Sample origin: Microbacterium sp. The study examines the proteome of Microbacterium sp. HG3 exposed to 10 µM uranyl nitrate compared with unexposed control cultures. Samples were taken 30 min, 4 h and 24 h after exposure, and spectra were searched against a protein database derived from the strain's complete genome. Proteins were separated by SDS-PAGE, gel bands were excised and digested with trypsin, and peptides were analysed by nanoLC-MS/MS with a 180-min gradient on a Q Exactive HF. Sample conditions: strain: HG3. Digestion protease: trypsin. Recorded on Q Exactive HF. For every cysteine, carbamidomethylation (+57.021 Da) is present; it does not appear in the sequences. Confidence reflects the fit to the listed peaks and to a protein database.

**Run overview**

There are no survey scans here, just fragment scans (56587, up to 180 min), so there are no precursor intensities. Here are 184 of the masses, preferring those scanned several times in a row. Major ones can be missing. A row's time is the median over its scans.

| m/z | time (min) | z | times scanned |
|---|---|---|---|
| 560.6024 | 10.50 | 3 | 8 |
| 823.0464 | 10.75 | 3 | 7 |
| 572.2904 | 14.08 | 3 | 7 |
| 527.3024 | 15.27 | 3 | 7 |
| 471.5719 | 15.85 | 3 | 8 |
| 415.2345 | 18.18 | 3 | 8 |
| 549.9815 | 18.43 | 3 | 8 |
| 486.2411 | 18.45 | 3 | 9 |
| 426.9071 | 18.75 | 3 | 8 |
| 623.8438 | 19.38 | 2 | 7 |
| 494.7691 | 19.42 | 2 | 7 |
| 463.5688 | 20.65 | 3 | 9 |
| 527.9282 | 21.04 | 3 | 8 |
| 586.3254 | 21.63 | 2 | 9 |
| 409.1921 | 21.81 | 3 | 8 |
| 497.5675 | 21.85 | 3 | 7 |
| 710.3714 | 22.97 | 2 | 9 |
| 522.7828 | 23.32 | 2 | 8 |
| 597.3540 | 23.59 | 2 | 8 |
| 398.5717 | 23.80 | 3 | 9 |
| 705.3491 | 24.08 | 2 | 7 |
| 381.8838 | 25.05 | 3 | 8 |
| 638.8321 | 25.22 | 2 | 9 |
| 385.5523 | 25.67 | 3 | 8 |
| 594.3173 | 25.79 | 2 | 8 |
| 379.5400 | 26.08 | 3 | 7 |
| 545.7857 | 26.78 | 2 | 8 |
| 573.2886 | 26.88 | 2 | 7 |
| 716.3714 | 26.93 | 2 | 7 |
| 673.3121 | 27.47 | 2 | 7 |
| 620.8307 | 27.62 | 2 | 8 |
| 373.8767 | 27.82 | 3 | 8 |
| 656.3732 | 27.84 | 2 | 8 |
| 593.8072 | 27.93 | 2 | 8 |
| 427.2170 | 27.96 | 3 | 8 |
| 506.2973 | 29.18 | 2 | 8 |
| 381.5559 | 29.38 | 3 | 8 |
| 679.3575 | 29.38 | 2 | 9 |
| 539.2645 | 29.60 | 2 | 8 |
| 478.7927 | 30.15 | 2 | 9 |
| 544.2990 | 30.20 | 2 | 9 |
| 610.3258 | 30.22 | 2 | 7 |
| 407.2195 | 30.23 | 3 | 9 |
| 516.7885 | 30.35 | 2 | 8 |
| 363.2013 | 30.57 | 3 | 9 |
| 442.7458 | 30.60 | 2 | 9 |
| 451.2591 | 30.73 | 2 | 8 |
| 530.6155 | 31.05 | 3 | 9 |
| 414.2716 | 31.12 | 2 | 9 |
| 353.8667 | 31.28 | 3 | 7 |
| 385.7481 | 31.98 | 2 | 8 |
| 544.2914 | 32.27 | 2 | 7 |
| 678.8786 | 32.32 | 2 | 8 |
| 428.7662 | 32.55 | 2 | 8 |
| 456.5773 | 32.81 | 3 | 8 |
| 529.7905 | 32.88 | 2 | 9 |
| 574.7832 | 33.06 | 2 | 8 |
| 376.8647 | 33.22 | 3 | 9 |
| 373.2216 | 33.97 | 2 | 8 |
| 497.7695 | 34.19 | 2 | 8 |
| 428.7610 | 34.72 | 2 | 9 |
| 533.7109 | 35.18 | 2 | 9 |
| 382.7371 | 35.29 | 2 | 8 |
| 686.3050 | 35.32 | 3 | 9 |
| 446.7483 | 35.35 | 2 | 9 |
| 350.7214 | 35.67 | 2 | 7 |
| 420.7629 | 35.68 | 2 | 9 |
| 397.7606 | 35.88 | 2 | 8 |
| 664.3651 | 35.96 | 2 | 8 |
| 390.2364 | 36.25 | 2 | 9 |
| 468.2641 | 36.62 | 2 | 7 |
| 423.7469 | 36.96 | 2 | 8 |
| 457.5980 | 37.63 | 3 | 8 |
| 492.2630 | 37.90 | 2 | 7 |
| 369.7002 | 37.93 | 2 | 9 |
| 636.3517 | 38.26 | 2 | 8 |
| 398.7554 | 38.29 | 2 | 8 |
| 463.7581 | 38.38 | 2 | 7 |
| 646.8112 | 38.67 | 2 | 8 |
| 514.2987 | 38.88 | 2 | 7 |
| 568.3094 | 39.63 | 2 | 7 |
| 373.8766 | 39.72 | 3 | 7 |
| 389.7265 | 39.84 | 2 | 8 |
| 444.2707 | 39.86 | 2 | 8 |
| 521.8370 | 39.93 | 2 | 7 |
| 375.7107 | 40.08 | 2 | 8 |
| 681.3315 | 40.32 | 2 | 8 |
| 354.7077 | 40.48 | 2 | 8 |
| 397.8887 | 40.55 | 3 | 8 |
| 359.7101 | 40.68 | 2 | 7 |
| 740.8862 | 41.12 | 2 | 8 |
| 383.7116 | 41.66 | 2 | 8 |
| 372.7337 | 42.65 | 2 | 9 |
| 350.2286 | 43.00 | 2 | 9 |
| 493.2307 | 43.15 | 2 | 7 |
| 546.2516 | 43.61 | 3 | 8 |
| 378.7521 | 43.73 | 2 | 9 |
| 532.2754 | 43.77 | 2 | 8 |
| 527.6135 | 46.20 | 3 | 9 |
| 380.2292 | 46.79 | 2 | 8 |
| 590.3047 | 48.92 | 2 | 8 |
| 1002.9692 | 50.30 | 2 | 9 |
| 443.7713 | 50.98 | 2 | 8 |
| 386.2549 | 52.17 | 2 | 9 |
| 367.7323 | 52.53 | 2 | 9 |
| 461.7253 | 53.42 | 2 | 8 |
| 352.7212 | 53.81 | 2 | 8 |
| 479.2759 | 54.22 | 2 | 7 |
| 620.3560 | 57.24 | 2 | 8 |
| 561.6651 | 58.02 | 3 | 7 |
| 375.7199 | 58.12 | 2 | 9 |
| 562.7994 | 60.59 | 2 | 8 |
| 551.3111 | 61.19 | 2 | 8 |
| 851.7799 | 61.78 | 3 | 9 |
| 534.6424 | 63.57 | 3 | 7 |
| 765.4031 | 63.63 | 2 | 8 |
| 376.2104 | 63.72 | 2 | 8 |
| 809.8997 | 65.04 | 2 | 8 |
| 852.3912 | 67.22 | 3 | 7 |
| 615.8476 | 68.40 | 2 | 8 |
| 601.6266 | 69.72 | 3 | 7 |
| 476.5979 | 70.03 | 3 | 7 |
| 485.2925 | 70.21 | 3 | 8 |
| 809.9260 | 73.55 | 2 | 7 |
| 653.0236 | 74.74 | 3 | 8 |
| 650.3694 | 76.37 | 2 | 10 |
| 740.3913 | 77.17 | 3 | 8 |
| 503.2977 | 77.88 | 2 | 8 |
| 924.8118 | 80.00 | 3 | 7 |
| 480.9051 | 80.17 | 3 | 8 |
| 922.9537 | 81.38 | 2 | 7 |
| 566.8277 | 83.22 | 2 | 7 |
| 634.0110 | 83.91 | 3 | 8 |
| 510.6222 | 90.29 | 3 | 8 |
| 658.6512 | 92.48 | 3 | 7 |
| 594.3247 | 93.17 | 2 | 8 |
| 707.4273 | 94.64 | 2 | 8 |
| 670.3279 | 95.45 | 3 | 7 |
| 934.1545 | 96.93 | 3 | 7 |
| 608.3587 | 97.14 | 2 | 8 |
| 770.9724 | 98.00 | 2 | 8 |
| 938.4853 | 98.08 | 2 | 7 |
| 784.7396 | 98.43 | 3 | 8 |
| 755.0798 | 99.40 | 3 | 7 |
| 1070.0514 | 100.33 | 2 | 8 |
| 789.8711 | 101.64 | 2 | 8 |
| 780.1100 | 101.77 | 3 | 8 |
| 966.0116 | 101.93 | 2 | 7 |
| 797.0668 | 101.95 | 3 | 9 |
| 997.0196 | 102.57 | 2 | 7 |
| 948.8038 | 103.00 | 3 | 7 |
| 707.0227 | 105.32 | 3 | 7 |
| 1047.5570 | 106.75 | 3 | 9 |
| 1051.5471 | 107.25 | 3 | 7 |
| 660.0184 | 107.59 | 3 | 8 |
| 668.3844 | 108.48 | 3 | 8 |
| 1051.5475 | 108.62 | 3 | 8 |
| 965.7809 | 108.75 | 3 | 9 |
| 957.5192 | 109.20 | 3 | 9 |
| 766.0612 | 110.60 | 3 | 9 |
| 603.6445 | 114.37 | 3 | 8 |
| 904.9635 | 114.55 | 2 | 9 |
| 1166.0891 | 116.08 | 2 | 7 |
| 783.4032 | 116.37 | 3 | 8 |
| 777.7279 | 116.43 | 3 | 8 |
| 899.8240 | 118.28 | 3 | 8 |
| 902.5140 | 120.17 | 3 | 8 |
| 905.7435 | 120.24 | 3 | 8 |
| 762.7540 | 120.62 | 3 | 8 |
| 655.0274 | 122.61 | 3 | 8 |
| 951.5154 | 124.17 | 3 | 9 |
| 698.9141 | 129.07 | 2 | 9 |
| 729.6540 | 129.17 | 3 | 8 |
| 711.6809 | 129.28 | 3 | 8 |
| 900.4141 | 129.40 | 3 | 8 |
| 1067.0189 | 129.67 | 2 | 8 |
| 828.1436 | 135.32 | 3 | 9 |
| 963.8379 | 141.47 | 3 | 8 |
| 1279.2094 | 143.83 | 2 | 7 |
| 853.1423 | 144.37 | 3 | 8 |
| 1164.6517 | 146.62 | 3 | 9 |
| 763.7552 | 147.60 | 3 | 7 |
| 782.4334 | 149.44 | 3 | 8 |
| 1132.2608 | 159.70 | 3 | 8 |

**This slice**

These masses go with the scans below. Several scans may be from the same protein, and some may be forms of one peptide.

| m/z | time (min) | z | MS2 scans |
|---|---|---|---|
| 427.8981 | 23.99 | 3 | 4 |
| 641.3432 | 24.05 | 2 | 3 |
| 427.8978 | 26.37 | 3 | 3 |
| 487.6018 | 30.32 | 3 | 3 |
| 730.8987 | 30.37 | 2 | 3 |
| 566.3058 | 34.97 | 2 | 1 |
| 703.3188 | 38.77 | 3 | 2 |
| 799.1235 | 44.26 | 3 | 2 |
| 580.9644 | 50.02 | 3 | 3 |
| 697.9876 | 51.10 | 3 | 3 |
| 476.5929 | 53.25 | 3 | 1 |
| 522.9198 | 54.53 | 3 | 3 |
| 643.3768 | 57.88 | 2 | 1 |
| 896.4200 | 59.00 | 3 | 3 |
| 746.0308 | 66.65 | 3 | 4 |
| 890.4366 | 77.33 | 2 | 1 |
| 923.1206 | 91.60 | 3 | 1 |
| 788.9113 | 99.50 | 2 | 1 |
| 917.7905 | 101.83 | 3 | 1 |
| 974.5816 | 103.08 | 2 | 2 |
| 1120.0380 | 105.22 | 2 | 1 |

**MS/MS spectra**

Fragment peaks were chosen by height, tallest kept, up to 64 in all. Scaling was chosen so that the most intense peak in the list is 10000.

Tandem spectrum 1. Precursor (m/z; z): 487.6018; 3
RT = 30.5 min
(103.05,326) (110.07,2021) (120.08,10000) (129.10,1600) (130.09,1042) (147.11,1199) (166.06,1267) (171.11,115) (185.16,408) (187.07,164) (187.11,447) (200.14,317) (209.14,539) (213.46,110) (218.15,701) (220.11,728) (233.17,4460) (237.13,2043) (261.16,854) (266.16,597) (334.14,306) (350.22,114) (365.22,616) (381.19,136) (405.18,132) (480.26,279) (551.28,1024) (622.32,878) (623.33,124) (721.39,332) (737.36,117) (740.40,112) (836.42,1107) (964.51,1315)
Rank 1: FIVHKDVAGEFAK (confidence 0.99)
Annotated peaks:
110.07: immonium H
120.08: immonium F
129.10: y1-H2O
130.09: y1-NH3
147.11: y1
171.11: internal-VA
187.07: internal-GE
200.14: y2-H2O
209.14: internal-VH-CO
218.15: y2
233.17: a2
237.13: internal-VH
261.16: b2
266.16: internal-HK
334.14: internal-GEF
350.22: internal-IVH
365.22: y3
405.18: internal-AGEF
480.26: internal-VHKD
551.28: y5
622.32: y6
721.39: y7
740.40: b6
836.42: y8
964.51: y9

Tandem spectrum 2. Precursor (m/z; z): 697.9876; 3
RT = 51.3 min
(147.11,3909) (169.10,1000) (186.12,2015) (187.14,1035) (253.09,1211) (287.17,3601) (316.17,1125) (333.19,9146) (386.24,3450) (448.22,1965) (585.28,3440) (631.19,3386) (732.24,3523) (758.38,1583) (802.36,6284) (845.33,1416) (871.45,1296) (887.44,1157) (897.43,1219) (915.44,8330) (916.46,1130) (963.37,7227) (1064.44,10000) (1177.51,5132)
Rank 1: TGKVDEDGILTCSMHDWK (confidence 0.99)
Annotated peaks:
147.11: y1
186.12: internal-GK
253.09: internal-HD
287.17: b3
316.17: y2-NH3
333.19: y2
386.24: b4
448.22: y3
585.28: y4
802.36: b8
887.44: a9
897.43: b9-H2O
915.44: b9
963.37: y7
1064.44: y8
1177.51: y9

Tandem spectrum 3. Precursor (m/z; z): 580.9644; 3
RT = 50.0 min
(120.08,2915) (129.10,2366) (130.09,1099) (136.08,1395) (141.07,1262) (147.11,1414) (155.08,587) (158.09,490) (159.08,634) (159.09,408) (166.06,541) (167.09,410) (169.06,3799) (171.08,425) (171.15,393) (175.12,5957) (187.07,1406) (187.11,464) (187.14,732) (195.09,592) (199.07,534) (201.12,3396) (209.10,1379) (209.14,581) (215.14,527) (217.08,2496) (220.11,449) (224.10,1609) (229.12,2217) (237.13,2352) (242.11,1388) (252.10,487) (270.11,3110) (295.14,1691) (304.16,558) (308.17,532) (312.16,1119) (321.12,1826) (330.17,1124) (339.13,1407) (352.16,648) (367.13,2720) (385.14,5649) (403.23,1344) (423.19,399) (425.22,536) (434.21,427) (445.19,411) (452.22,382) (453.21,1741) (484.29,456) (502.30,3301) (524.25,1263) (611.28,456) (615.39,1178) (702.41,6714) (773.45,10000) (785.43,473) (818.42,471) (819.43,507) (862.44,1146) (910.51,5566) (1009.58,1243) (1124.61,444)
Rank 1: EGTDLTDVHASIVVER (confidence 0.99)
Annotated peaks:
158.09: y1-NH3
159.08: a2
169.06: b2-H2O
175.12: y1
187.07: b2
187.14: internal-LT-CO
199.07: internal-TD-H2O
201.12: internal-SI
209.10: internal-HA
209.14: internal-VH-CO
215.14: internal-LT
217.08: internal-TD
229.12: internal-DL
237.13: internal-VH
270.11: b3-H2O
304.16: y2
308.17: internal-VHA
312.16: internal-TDL-H2O
330.17: internal-TDL
352.16: internal-DVH
385.14: b4-H2O
403.23: y3
453.21: internal-TDVH
484.29: y4-H2O
502.30: y4
615.39: y5
702.41: y6
773.45: y7
910.51: y8
1009.58: y9
1124.61: y10

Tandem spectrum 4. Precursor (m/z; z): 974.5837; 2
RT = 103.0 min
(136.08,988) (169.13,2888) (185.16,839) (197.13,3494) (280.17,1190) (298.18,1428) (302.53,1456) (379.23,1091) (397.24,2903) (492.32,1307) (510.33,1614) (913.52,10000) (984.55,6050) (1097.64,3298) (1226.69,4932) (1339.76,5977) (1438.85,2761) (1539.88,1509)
Rank 1: LVPVTVIELAPN[Deamidated]VVTQVR (confidence 0.50) or LVPVTVIELAPNVVTQ[Deamidated]VR (confidence 0.35)
Annotated peaks, assuming the first:
169.13: internal-VP-CO
185.16: a2
197.13: internal-VP
280.17: internal-PVT-H2O
298.18: internal-PVT
397.24: internal-VPVT
492.32: b5-H2O
510.33: b5
913.52: y8
984.55: y9
1097.64: y10
1226.69: y11
1339.76: y12
1438.85: y13
1539.88: y14

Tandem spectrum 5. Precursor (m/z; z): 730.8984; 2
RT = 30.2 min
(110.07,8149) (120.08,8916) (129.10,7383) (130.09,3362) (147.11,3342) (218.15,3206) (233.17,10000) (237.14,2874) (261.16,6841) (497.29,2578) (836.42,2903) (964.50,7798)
The same neutral mass as scan 1, in a different charge state and at about the same time. The peaks in common include scan 1's b2, y1, y2, y8 and y9.
Rank 1: FIVHKDVAGEFAK (confidence 0.90)
Annotated peaks:
110.07: immonium H
120.08: immonium F
129.10: y1-H2O
130.09: y1-NH3
147.11: y1
218.15: y2
233.17: a2
237.14: internal-VH
261.16: b2
497.29: b4
836.42: y8
964.50: y9

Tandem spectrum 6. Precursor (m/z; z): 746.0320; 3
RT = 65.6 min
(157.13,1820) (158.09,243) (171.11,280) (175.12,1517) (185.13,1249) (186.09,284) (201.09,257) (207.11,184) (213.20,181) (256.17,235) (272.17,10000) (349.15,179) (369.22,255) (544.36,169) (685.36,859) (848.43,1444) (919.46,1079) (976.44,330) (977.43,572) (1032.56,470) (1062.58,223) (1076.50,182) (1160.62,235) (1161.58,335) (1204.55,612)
Rank 1: TPEKDGYN[Deamidated]AVQIAYGQIDPR (confidence 0.70)
Annotated peaks:
157.13: internal-IA-CO
158.09: y1-NH3
171.11: a2
175.12: y1
185.13: internal-IA
186.09: internal-GQ
272.17: y2
349.15: internal-YGQ
685.36: y6
848.43: y7
919.46: y8
977.43: b9
1032.56: y9
1076.50: b10
1160.62: y10
1204.55: b11

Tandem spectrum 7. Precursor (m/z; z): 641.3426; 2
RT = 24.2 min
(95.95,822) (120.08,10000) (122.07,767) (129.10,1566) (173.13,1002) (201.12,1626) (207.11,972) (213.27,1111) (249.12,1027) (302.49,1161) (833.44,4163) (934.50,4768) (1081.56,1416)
Rank 1: LSFTGSTEVGRK (confidence 0.90)
Annotated peaks:
120.08: immonium F
129.10: y1-H2O
173.13: a2
201.12: b2
249.12: internal-FT
833.44: y8
934.50: y9
1081.56: y10

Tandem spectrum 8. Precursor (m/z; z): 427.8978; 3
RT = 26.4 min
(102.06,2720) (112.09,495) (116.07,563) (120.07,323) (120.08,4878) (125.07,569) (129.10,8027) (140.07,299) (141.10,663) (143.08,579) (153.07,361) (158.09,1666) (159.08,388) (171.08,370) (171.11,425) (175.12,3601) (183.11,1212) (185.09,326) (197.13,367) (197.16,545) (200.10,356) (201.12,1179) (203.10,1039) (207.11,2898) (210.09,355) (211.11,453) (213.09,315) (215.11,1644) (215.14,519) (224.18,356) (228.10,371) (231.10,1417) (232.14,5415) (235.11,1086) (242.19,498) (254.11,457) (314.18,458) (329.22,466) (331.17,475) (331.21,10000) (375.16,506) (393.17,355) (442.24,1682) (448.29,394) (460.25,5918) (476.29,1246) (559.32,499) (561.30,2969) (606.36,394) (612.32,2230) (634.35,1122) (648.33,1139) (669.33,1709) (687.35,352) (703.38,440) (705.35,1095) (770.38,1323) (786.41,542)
Rank 1: KLSFTGSTEVGR (confidence 0.99)
Annotated peaks:
102.06: immonium E
112.09: immonium R-NH3
120.08: immonium F
158.09: y1-NH3
159.08: internal-TG
175.12: y1
183.11: internal-LS-H2O
201.12: internal-LS
203.10: internal-TE-CO
207.11: internal-SF-CO
213.09: internal-TE-H2O
215.11: y2-NH3
224.18: b2-H2O
231.10: internal-TE
232.14: y2
235.11: internal-SF
242.19: b2
314.18: y3-NH3
329.22: b3
331.21: y3
393.17: internal-SFTG
442.24: y4-H2O
448.29: a4
460.25: y4
476.29: b4
559.32: b5-H2O
561.30: y5
606.36: a6
634.35: b6
648.33: y6
703.38: b7-H2O
705.35: y7

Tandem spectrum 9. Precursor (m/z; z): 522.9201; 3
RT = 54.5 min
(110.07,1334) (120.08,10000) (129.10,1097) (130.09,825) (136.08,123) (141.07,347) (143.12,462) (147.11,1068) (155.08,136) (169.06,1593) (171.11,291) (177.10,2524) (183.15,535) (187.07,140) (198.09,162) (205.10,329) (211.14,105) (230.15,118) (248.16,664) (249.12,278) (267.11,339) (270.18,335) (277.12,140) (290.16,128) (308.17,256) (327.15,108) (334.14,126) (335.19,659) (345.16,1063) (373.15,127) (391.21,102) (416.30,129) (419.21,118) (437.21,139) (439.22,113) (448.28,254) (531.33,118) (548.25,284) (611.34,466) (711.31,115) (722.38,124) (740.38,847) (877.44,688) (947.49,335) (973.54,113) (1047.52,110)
Rank 1: EGGFEGIHEYLSTK (confidence 0.99)
Annotated peaks:
110.07: immonium H
120.08: immonium F
129.10: y1-H2O
130.09: y1-NH3
136.08: immonium Y
143.12: internal-GI-CO
147.11: y1
169.06: b2-H2O
171.11: internal-GI
177.10: internal-GF-CO
187.07: b2
205.10: internal-GF
230.15: y2-H2O
248.16: y2
249.12: internal-FE-CO
267.11: internal-HE
277.12: internal-FE
308.17: internal-GIH
334.14: internal-GFE
335.19: y3
373.15: b4-H2O
437.21: internal-EGIH
439.22: y7++
448.28: y4
611.34: y5
722.38: y6-H2O
740.38: y6
877.44: y7

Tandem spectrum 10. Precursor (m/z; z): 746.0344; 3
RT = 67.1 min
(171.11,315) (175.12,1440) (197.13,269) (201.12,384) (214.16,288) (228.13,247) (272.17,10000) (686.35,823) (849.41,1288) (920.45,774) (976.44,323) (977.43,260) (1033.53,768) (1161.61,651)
Rank 1: TPEKDGYNAVQIAYGQ[Deamidated]IDPR (confidence 0.85)
Annotated peaks:
171.11: a2
175.12: y1
228.13: internal-VQ
272.17: y2
686.35: y6
849.41: y7
920.45: y8
976.44: b9
1033.53: y9
1161.61: y10

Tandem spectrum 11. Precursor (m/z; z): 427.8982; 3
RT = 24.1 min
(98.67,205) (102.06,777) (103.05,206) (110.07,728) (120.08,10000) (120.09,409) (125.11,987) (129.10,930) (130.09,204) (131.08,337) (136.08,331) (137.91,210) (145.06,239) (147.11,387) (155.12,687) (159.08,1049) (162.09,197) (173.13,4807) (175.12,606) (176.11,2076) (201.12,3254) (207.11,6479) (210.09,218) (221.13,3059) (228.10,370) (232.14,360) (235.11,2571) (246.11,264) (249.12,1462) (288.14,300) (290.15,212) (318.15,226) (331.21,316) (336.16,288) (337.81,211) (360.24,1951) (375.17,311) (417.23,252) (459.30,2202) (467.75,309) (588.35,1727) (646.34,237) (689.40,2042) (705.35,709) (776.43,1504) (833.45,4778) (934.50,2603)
Same neutral mass as scan 7, in a different charge state and at about the same time. The peaks in common include that scan's b2, y8 and y9.
Rank 1: LSFTGSTEVGRK (confidence 0.99)
Annotated peaks:
102.06: immonium E
120.08: immonium F
129.10: y1-H2O
130.09: y1-NH3
131.08: internal-TG-CO
145.06: internal-GS
147.11: y1
159.08: internal-TG
173.13: a2
201.12: b2
207.11: internal-SF-CO
221.13: internal-FT-CO
228.10: internal-TGS-H2O
235.11: internal-SF
246.11: internal-TGS
249.12: internal-FT
318.15: internal-SFT-H2O
336.16: internal-SFT
360.24: y3
417.23: y8++
459.30: y4
467.75: y9++
588.35: y5
689.40: y6
776.43: y7
833.45: y8
934.50: y9

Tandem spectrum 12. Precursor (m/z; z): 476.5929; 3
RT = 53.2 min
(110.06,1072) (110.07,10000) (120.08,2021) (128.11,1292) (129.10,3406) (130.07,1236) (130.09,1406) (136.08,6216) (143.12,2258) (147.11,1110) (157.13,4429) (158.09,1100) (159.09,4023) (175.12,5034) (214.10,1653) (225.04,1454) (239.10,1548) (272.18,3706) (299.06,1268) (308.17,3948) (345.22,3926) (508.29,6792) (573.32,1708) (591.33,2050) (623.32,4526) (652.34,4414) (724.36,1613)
Rank 1: GIHPSVLTDYGLR (confidence 0.99)
Annotated peaks:
110.07: immonium H
136.08: immonium Y
143.12: a2
158.09: y1-NH3
175.12: y1
308.17: b3
345.22: y3
508.29: y4
573.32: b6-H2O
591.33: b6
623.32: y5
724.36: y6

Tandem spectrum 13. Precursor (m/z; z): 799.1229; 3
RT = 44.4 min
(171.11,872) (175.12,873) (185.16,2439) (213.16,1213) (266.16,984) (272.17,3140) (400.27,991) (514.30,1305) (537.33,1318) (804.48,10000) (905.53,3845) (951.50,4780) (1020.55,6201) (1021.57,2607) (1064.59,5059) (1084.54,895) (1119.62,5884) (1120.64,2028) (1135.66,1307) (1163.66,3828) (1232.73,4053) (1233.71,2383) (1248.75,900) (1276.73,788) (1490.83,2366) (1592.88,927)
Rank 1: GIVNRPEGQLVIVDTPGIHKPR (confidence 0.99)
Annotated peaks:
171.11: b2
175.12: y1
185.16: internal-IV-CO
213.16: internal-IV
266.16: internal-HK
272.17: y2
400.27: y3
537.33: y4
804.48: y7
905.53: y8
951.50: b9
1020.55: y9
1064.59: b10
1119.62: y10
1135.66: a11
1163.66: b11
1232.73: y11
1248.75: a12
1276.73: b12
1490.83: b14

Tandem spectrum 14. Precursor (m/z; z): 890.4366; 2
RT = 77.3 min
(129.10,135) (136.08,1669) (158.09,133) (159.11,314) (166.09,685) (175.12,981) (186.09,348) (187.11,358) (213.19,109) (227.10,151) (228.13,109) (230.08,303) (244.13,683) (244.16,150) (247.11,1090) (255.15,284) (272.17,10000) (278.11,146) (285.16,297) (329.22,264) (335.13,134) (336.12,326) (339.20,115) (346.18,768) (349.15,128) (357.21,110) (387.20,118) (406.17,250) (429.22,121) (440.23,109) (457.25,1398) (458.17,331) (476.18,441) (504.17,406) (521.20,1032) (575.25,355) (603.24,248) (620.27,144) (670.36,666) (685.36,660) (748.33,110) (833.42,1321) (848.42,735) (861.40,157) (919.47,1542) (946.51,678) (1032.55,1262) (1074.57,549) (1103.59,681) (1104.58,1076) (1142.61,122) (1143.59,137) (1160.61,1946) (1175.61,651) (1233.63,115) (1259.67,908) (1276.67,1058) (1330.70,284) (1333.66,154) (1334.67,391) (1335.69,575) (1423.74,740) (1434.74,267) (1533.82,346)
Rank 1: DGYNAVQIAYGQIDPR (confidence 0.99)
Annotated peaks:
136.08: immonium Y
158.09: y1-NH3
175.12: y1
186.09: internal-NA
228.13: internal-VQ
255.15: y2-NH3
272.17: y2
278.11: internal-YN
285.16: internal-NAV
335.13: internal-GYN
336.12: b3
349.15: internal-YNA
387.20: y3
406.17: internal-GYNA
504.17: b5-NH3
521.20: b5
603.24: b6-NH3
620.27: b6
685.36: y6
748.33: b7
848.42: y7
861.40: b8
919.47: y8
1032.55: y9
1143.59: y10-NH3
1160.61: y10
1259.67: y11
1330.70: y12

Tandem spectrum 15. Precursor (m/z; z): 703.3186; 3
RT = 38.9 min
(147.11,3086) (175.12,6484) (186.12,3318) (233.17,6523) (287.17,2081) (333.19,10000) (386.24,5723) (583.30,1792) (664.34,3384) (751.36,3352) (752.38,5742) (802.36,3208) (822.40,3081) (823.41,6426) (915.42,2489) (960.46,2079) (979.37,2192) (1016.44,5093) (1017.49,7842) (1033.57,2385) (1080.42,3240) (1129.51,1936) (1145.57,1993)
Relative to scan 2, this peptide measures about 15.99 Da heavier. The peaks in common include that scan's b3, b4, b8, y1 and y2. Shifted by that mass: scan 2's y7 to 979.37, y8 to 1080.42.
Rank 1: TGKVDEDGILTCSM[Oxidation]HDWK (confidence 0.90)
Annotated peaks:
147.11: y1
287.17: b3
333.19: y2
386.24: b4
802.36: b8
979.37: y7
1080.42: y8
1129.51: y9-CH4SO

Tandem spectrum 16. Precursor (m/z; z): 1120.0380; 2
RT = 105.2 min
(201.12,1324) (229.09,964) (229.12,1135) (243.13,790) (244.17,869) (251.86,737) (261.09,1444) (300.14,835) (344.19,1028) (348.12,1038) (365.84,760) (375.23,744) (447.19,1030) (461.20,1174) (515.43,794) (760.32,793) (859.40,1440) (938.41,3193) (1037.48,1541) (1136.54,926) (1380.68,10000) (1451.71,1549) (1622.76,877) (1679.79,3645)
Rank 1: VSMELGGNAPFVVFDDADLDK (confidence 0.90)
Annotated peaks:
201.12: internal-DL-CO
229.09: internal-GGN
229.12: internal-DL
243.13: internal-EL
261.09: internal-ME
300.14: b3-H2O
348.12: internal-SME
375.23: y3
447.19: b4
461.20: internal-SMEL
859.40: b9
938.41: y8
1037.48: y9
1136.54: y10
1380.68: y12
1451.71: y13
1622.76: y15
1679.79: y16

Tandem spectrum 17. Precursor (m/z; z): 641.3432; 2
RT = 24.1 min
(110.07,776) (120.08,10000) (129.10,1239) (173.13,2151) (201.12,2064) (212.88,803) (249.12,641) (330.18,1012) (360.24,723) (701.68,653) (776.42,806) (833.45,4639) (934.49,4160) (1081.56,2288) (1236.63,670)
Same neutral mass as scan 11, in a different charge state and at about the same time. Shared peaks include scan 11's b2, y3, y7, y8 and y9.
Rank 1: LSFTGSTEVGRK (confidence 0.90)
Annotated peaks:
120.08: immonium F
129.10: y1-H2O
173.13: a2
201.12: b2
249.12: internal-FT
330.18: b3-H2O
360.24: y3
776.42: y7
833.45: y8
934.49: y9
1081.56: y10

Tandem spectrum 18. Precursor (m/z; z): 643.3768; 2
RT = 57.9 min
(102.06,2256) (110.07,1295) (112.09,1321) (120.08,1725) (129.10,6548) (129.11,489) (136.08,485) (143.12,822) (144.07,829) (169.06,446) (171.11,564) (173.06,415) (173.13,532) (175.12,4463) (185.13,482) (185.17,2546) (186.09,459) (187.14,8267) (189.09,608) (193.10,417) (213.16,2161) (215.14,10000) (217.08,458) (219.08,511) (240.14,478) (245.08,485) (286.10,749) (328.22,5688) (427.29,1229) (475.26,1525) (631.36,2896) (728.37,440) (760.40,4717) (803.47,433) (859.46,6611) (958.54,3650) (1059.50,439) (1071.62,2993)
Rank 1: TILVVEGVSNVR (confidence 0.99)
Annotated peaks:
102.06: immonium E
112.09: immonium R-NH3
129.11: immonium R
175.12: y1
185.17: internal-LV-CO
187.14: a2
213.16: internal-LV
215.14: b2
328.22: b3
427.29: b4
475.26: y4
631.36: y6
760.40: y7
859.46: y8
958.54: y9
1071.62: y10

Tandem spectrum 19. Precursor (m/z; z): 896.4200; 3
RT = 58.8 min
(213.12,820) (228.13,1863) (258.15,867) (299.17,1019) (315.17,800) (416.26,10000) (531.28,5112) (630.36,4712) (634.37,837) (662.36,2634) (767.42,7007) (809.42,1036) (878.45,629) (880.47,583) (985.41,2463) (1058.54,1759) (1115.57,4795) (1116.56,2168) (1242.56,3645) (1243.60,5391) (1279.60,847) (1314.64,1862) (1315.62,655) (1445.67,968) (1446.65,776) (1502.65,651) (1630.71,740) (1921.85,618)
Rank 1: SAVGPIHFACSDMAGAGYQHVDGAIR (confidence 0.99)
Annotated peaks:
228.13: internal-AVG
258.15: b3
315.17: b4
416.26: y4
531.28: y5
630.36: y6
634.37: a7
662.36: b7
767.42: y7
809.42: b8
878.45: y8-NH3
880.47: b9
1058.54: y9
1115.57: y10
1242.56: b12
1243.60: y12
1314.64: y13
1445.67: y14
1630.71: y16-NH3

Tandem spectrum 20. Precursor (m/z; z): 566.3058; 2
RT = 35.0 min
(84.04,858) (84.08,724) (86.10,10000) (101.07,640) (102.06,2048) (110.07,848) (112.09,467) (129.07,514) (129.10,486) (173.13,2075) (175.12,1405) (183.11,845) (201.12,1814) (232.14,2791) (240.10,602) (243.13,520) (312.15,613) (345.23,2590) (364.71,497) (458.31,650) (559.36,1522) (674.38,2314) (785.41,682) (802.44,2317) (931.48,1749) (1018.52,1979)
Rank 1: LSEQDTIIGR (confidence 0.99)
Annotated peaks:
84.04: immonium E-H2O
86.10: immonium L/I
101.07: immonium Q
102.06: immonium E
112.09: immonium R-NH3
173.13: a2
175.12: y1
183.11: b2-H2O
201.12: b2
232.14: y2
312.15: b3-H2O
345.23: y3
458.31: y4
559.36: y5
674.38: y6
785.41: y7-NH3
802.44: y7
931.48: y8
1018.52: y9

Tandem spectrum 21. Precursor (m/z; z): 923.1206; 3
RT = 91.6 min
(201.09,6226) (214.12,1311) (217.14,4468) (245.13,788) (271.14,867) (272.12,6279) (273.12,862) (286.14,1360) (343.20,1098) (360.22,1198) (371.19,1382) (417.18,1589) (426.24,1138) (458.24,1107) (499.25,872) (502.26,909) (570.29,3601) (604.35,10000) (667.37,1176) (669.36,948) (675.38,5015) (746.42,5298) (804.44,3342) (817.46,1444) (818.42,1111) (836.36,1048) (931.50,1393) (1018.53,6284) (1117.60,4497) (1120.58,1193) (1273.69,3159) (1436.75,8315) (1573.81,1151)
Rank 1: MIDGLETGM[Oxidation]M[Oxidation]GLNVGVVSNAAAPFGGVK (confidence 0.85)
Annotated peaks:
214.12: internal-NV
217.14: a2
245.13: b2
271.14: internal-NVG
273.12: internal-SNA
286.14: internal-IDG
343.20: y4-NH3
360.22: y4
417.18: b4
458.24: internal-PFGGV
604.35: y6
675.38: y7
746.42: y8
817.46: y9
931.50: y10
1018.53: y11
1117.60: y12
1273.69: y14

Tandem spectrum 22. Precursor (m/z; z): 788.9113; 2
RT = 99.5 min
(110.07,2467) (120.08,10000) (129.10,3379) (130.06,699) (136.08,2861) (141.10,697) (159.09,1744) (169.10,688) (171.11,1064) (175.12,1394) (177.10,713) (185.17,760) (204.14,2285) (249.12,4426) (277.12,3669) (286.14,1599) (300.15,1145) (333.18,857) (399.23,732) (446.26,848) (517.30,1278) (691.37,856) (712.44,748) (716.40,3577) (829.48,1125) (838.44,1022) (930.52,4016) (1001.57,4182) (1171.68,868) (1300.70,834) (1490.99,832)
Rank 1: FEEGLATIAQALEGK (confidence 0.99)
Annotated peaks:
120.08: immonium F
129.10: y1-H2O
171.11: internal-GL
204.14: y2
249.12: a2
277.12: b2
333.18: y3
446.26: y4
517.30: y5
716.40: y7
829.48: y8
930.52: y9
1001.57: y10
1171.68: y12
1300.70: y13

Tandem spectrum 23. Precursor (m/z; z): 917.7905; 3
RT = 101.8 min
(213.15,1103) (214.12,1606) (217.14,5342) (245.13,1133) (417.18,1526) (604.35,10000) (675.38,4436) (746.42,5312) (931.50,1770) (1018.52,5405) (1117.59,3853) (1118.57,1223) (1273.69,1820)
Rank 1: MIDGLETGMM[Oxidation]GLNVGVVSNAAAPFGGVK (confidence 0.45) or MIDGLETGM[Oxidation]MGLNVGVVSNAAAPFGGVK (confidence 0.40)
Annotated peaks, assuming the first:
214.12: internal-NV
217.14: a2
245.13: b2
417.18: b4
604.35: y6
675.38: y7
746.42: y8
931.50: y10
1018.52: y11
1117.59: y12
1273.69: y14

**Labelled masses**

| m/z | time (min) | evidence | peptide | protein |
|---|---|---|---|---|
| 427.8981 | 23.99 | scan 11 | LSFTGSTEVGRK | NAD-dependent succinate-semialdehyde dehydrogenase (A0ACD4B3R4) |
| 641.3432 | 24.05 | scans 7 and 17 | LSFTGSTEVGRK | NAD-dependent succinate-semialdehyde dehydrogenase (A0ACD4B3R4) |
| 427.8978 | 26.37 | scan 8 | KLSFTGSTEVGR | NAD-dependent succinate-semialdehyde dehydrogenase (A0ACD4B3R4) |
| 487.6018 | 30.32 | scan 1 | FIVHKDVAGEFAK | NAD-dependent succinate-semialdehyde dehydrogenase (A0ACD4B3R4) |
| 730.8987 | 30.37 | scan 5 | FIVHKDVAGEFAK | NAD-dependent succinate-semialdehyde dehydrogenase (A0ACD4B3R4) |
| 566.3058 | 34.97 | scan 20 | LSEQDTIIGR | - |
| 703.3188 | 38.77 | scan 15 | TGKVDEDGILTCSM[Oxidation]HDWK | - |
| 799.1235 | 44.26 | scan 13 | GIVNRPEGQLVIVDTPGIHKPR | era |
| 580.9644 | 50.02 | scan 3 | EGTDLTDVHASIVVER | era |
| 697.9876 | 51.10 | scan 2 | TGKVDEDGILTCSMHDWK | - |
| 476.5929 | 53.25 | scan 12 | GIHPSVLTDYGLR | - |
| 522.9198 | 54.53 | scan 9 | EGGFEGIHEYLSTK | NAD-dependent succinate-semialdehyde dehydrogenase (A0ACD4B3R4) |
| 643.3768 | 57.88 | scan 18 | TILVVEGVSNVR | - |
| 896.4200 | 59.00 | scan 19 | SAVGPIHFACSDMAGAGYQHVDGAIR | - |
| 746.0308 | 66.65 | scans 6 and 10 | TPEKDGYNAVQIAYGQ[Deamidated]IDPR | rplC |
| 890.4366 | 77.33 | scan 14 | DGYNAVQIAYGQIDPR | rplC |
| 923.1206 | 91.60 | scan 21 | MIDGLETGM[Oxidation]M[Oxidation]GLNVGVVSNAAAPFGGVK | NAD-dependent succinate-semialdehyde dehydrogenase (A0ACD4B3R4) |
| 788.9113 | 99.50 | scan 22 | FEEGLATIAQALEGK | - |
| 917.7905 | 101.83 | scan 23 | MIDGLETGMM[Oxidation]GLNVGVVSNAAAPFGGVK (site uncertain) | NAD-dependent succinate-semialdehyde dehydrogenase (A0ACD4B3R4) |
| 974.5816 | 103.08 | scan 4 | LVPVTVIELAPN[Deamidated]VVTQVR (site uncertain) | rplC |
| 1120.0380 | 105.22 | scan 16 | VSMELGGNAPFVVFDDADLDK | NAD-dependent succinate-semialdehyde dehydrogenase (A0ACD4B3R4) |

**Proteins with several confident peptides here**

- Scans 1, 5, 7, 8, 9, 11, 16, 17, 21 and 23: 6 peptides of NAD-dependent succinate-semialdehyde dehydrogenase (NMQ05_14295, A0ACD4B3R4, Microbacterium maritypicum). These scans cover residues 233-245, 257-277, 300-312, 434-461 and 468-481 of its 488 residues.
- Scans 3 and 13: 2 peptides of GTPase Era (era, A0AAD4A0A9, Microbacterium maritypicum). These scans cover residues 54-75 and 231-246 of its 304 residues.
- Scans 4, 10 and 14: 3 peptides of Large ribosomal subunit protein uL3 (rplC, A0AAJ5V914, Microbacterium maritypicum). These scans cover residues 29-66 of its 219 residues. Scan 6 may belong here too.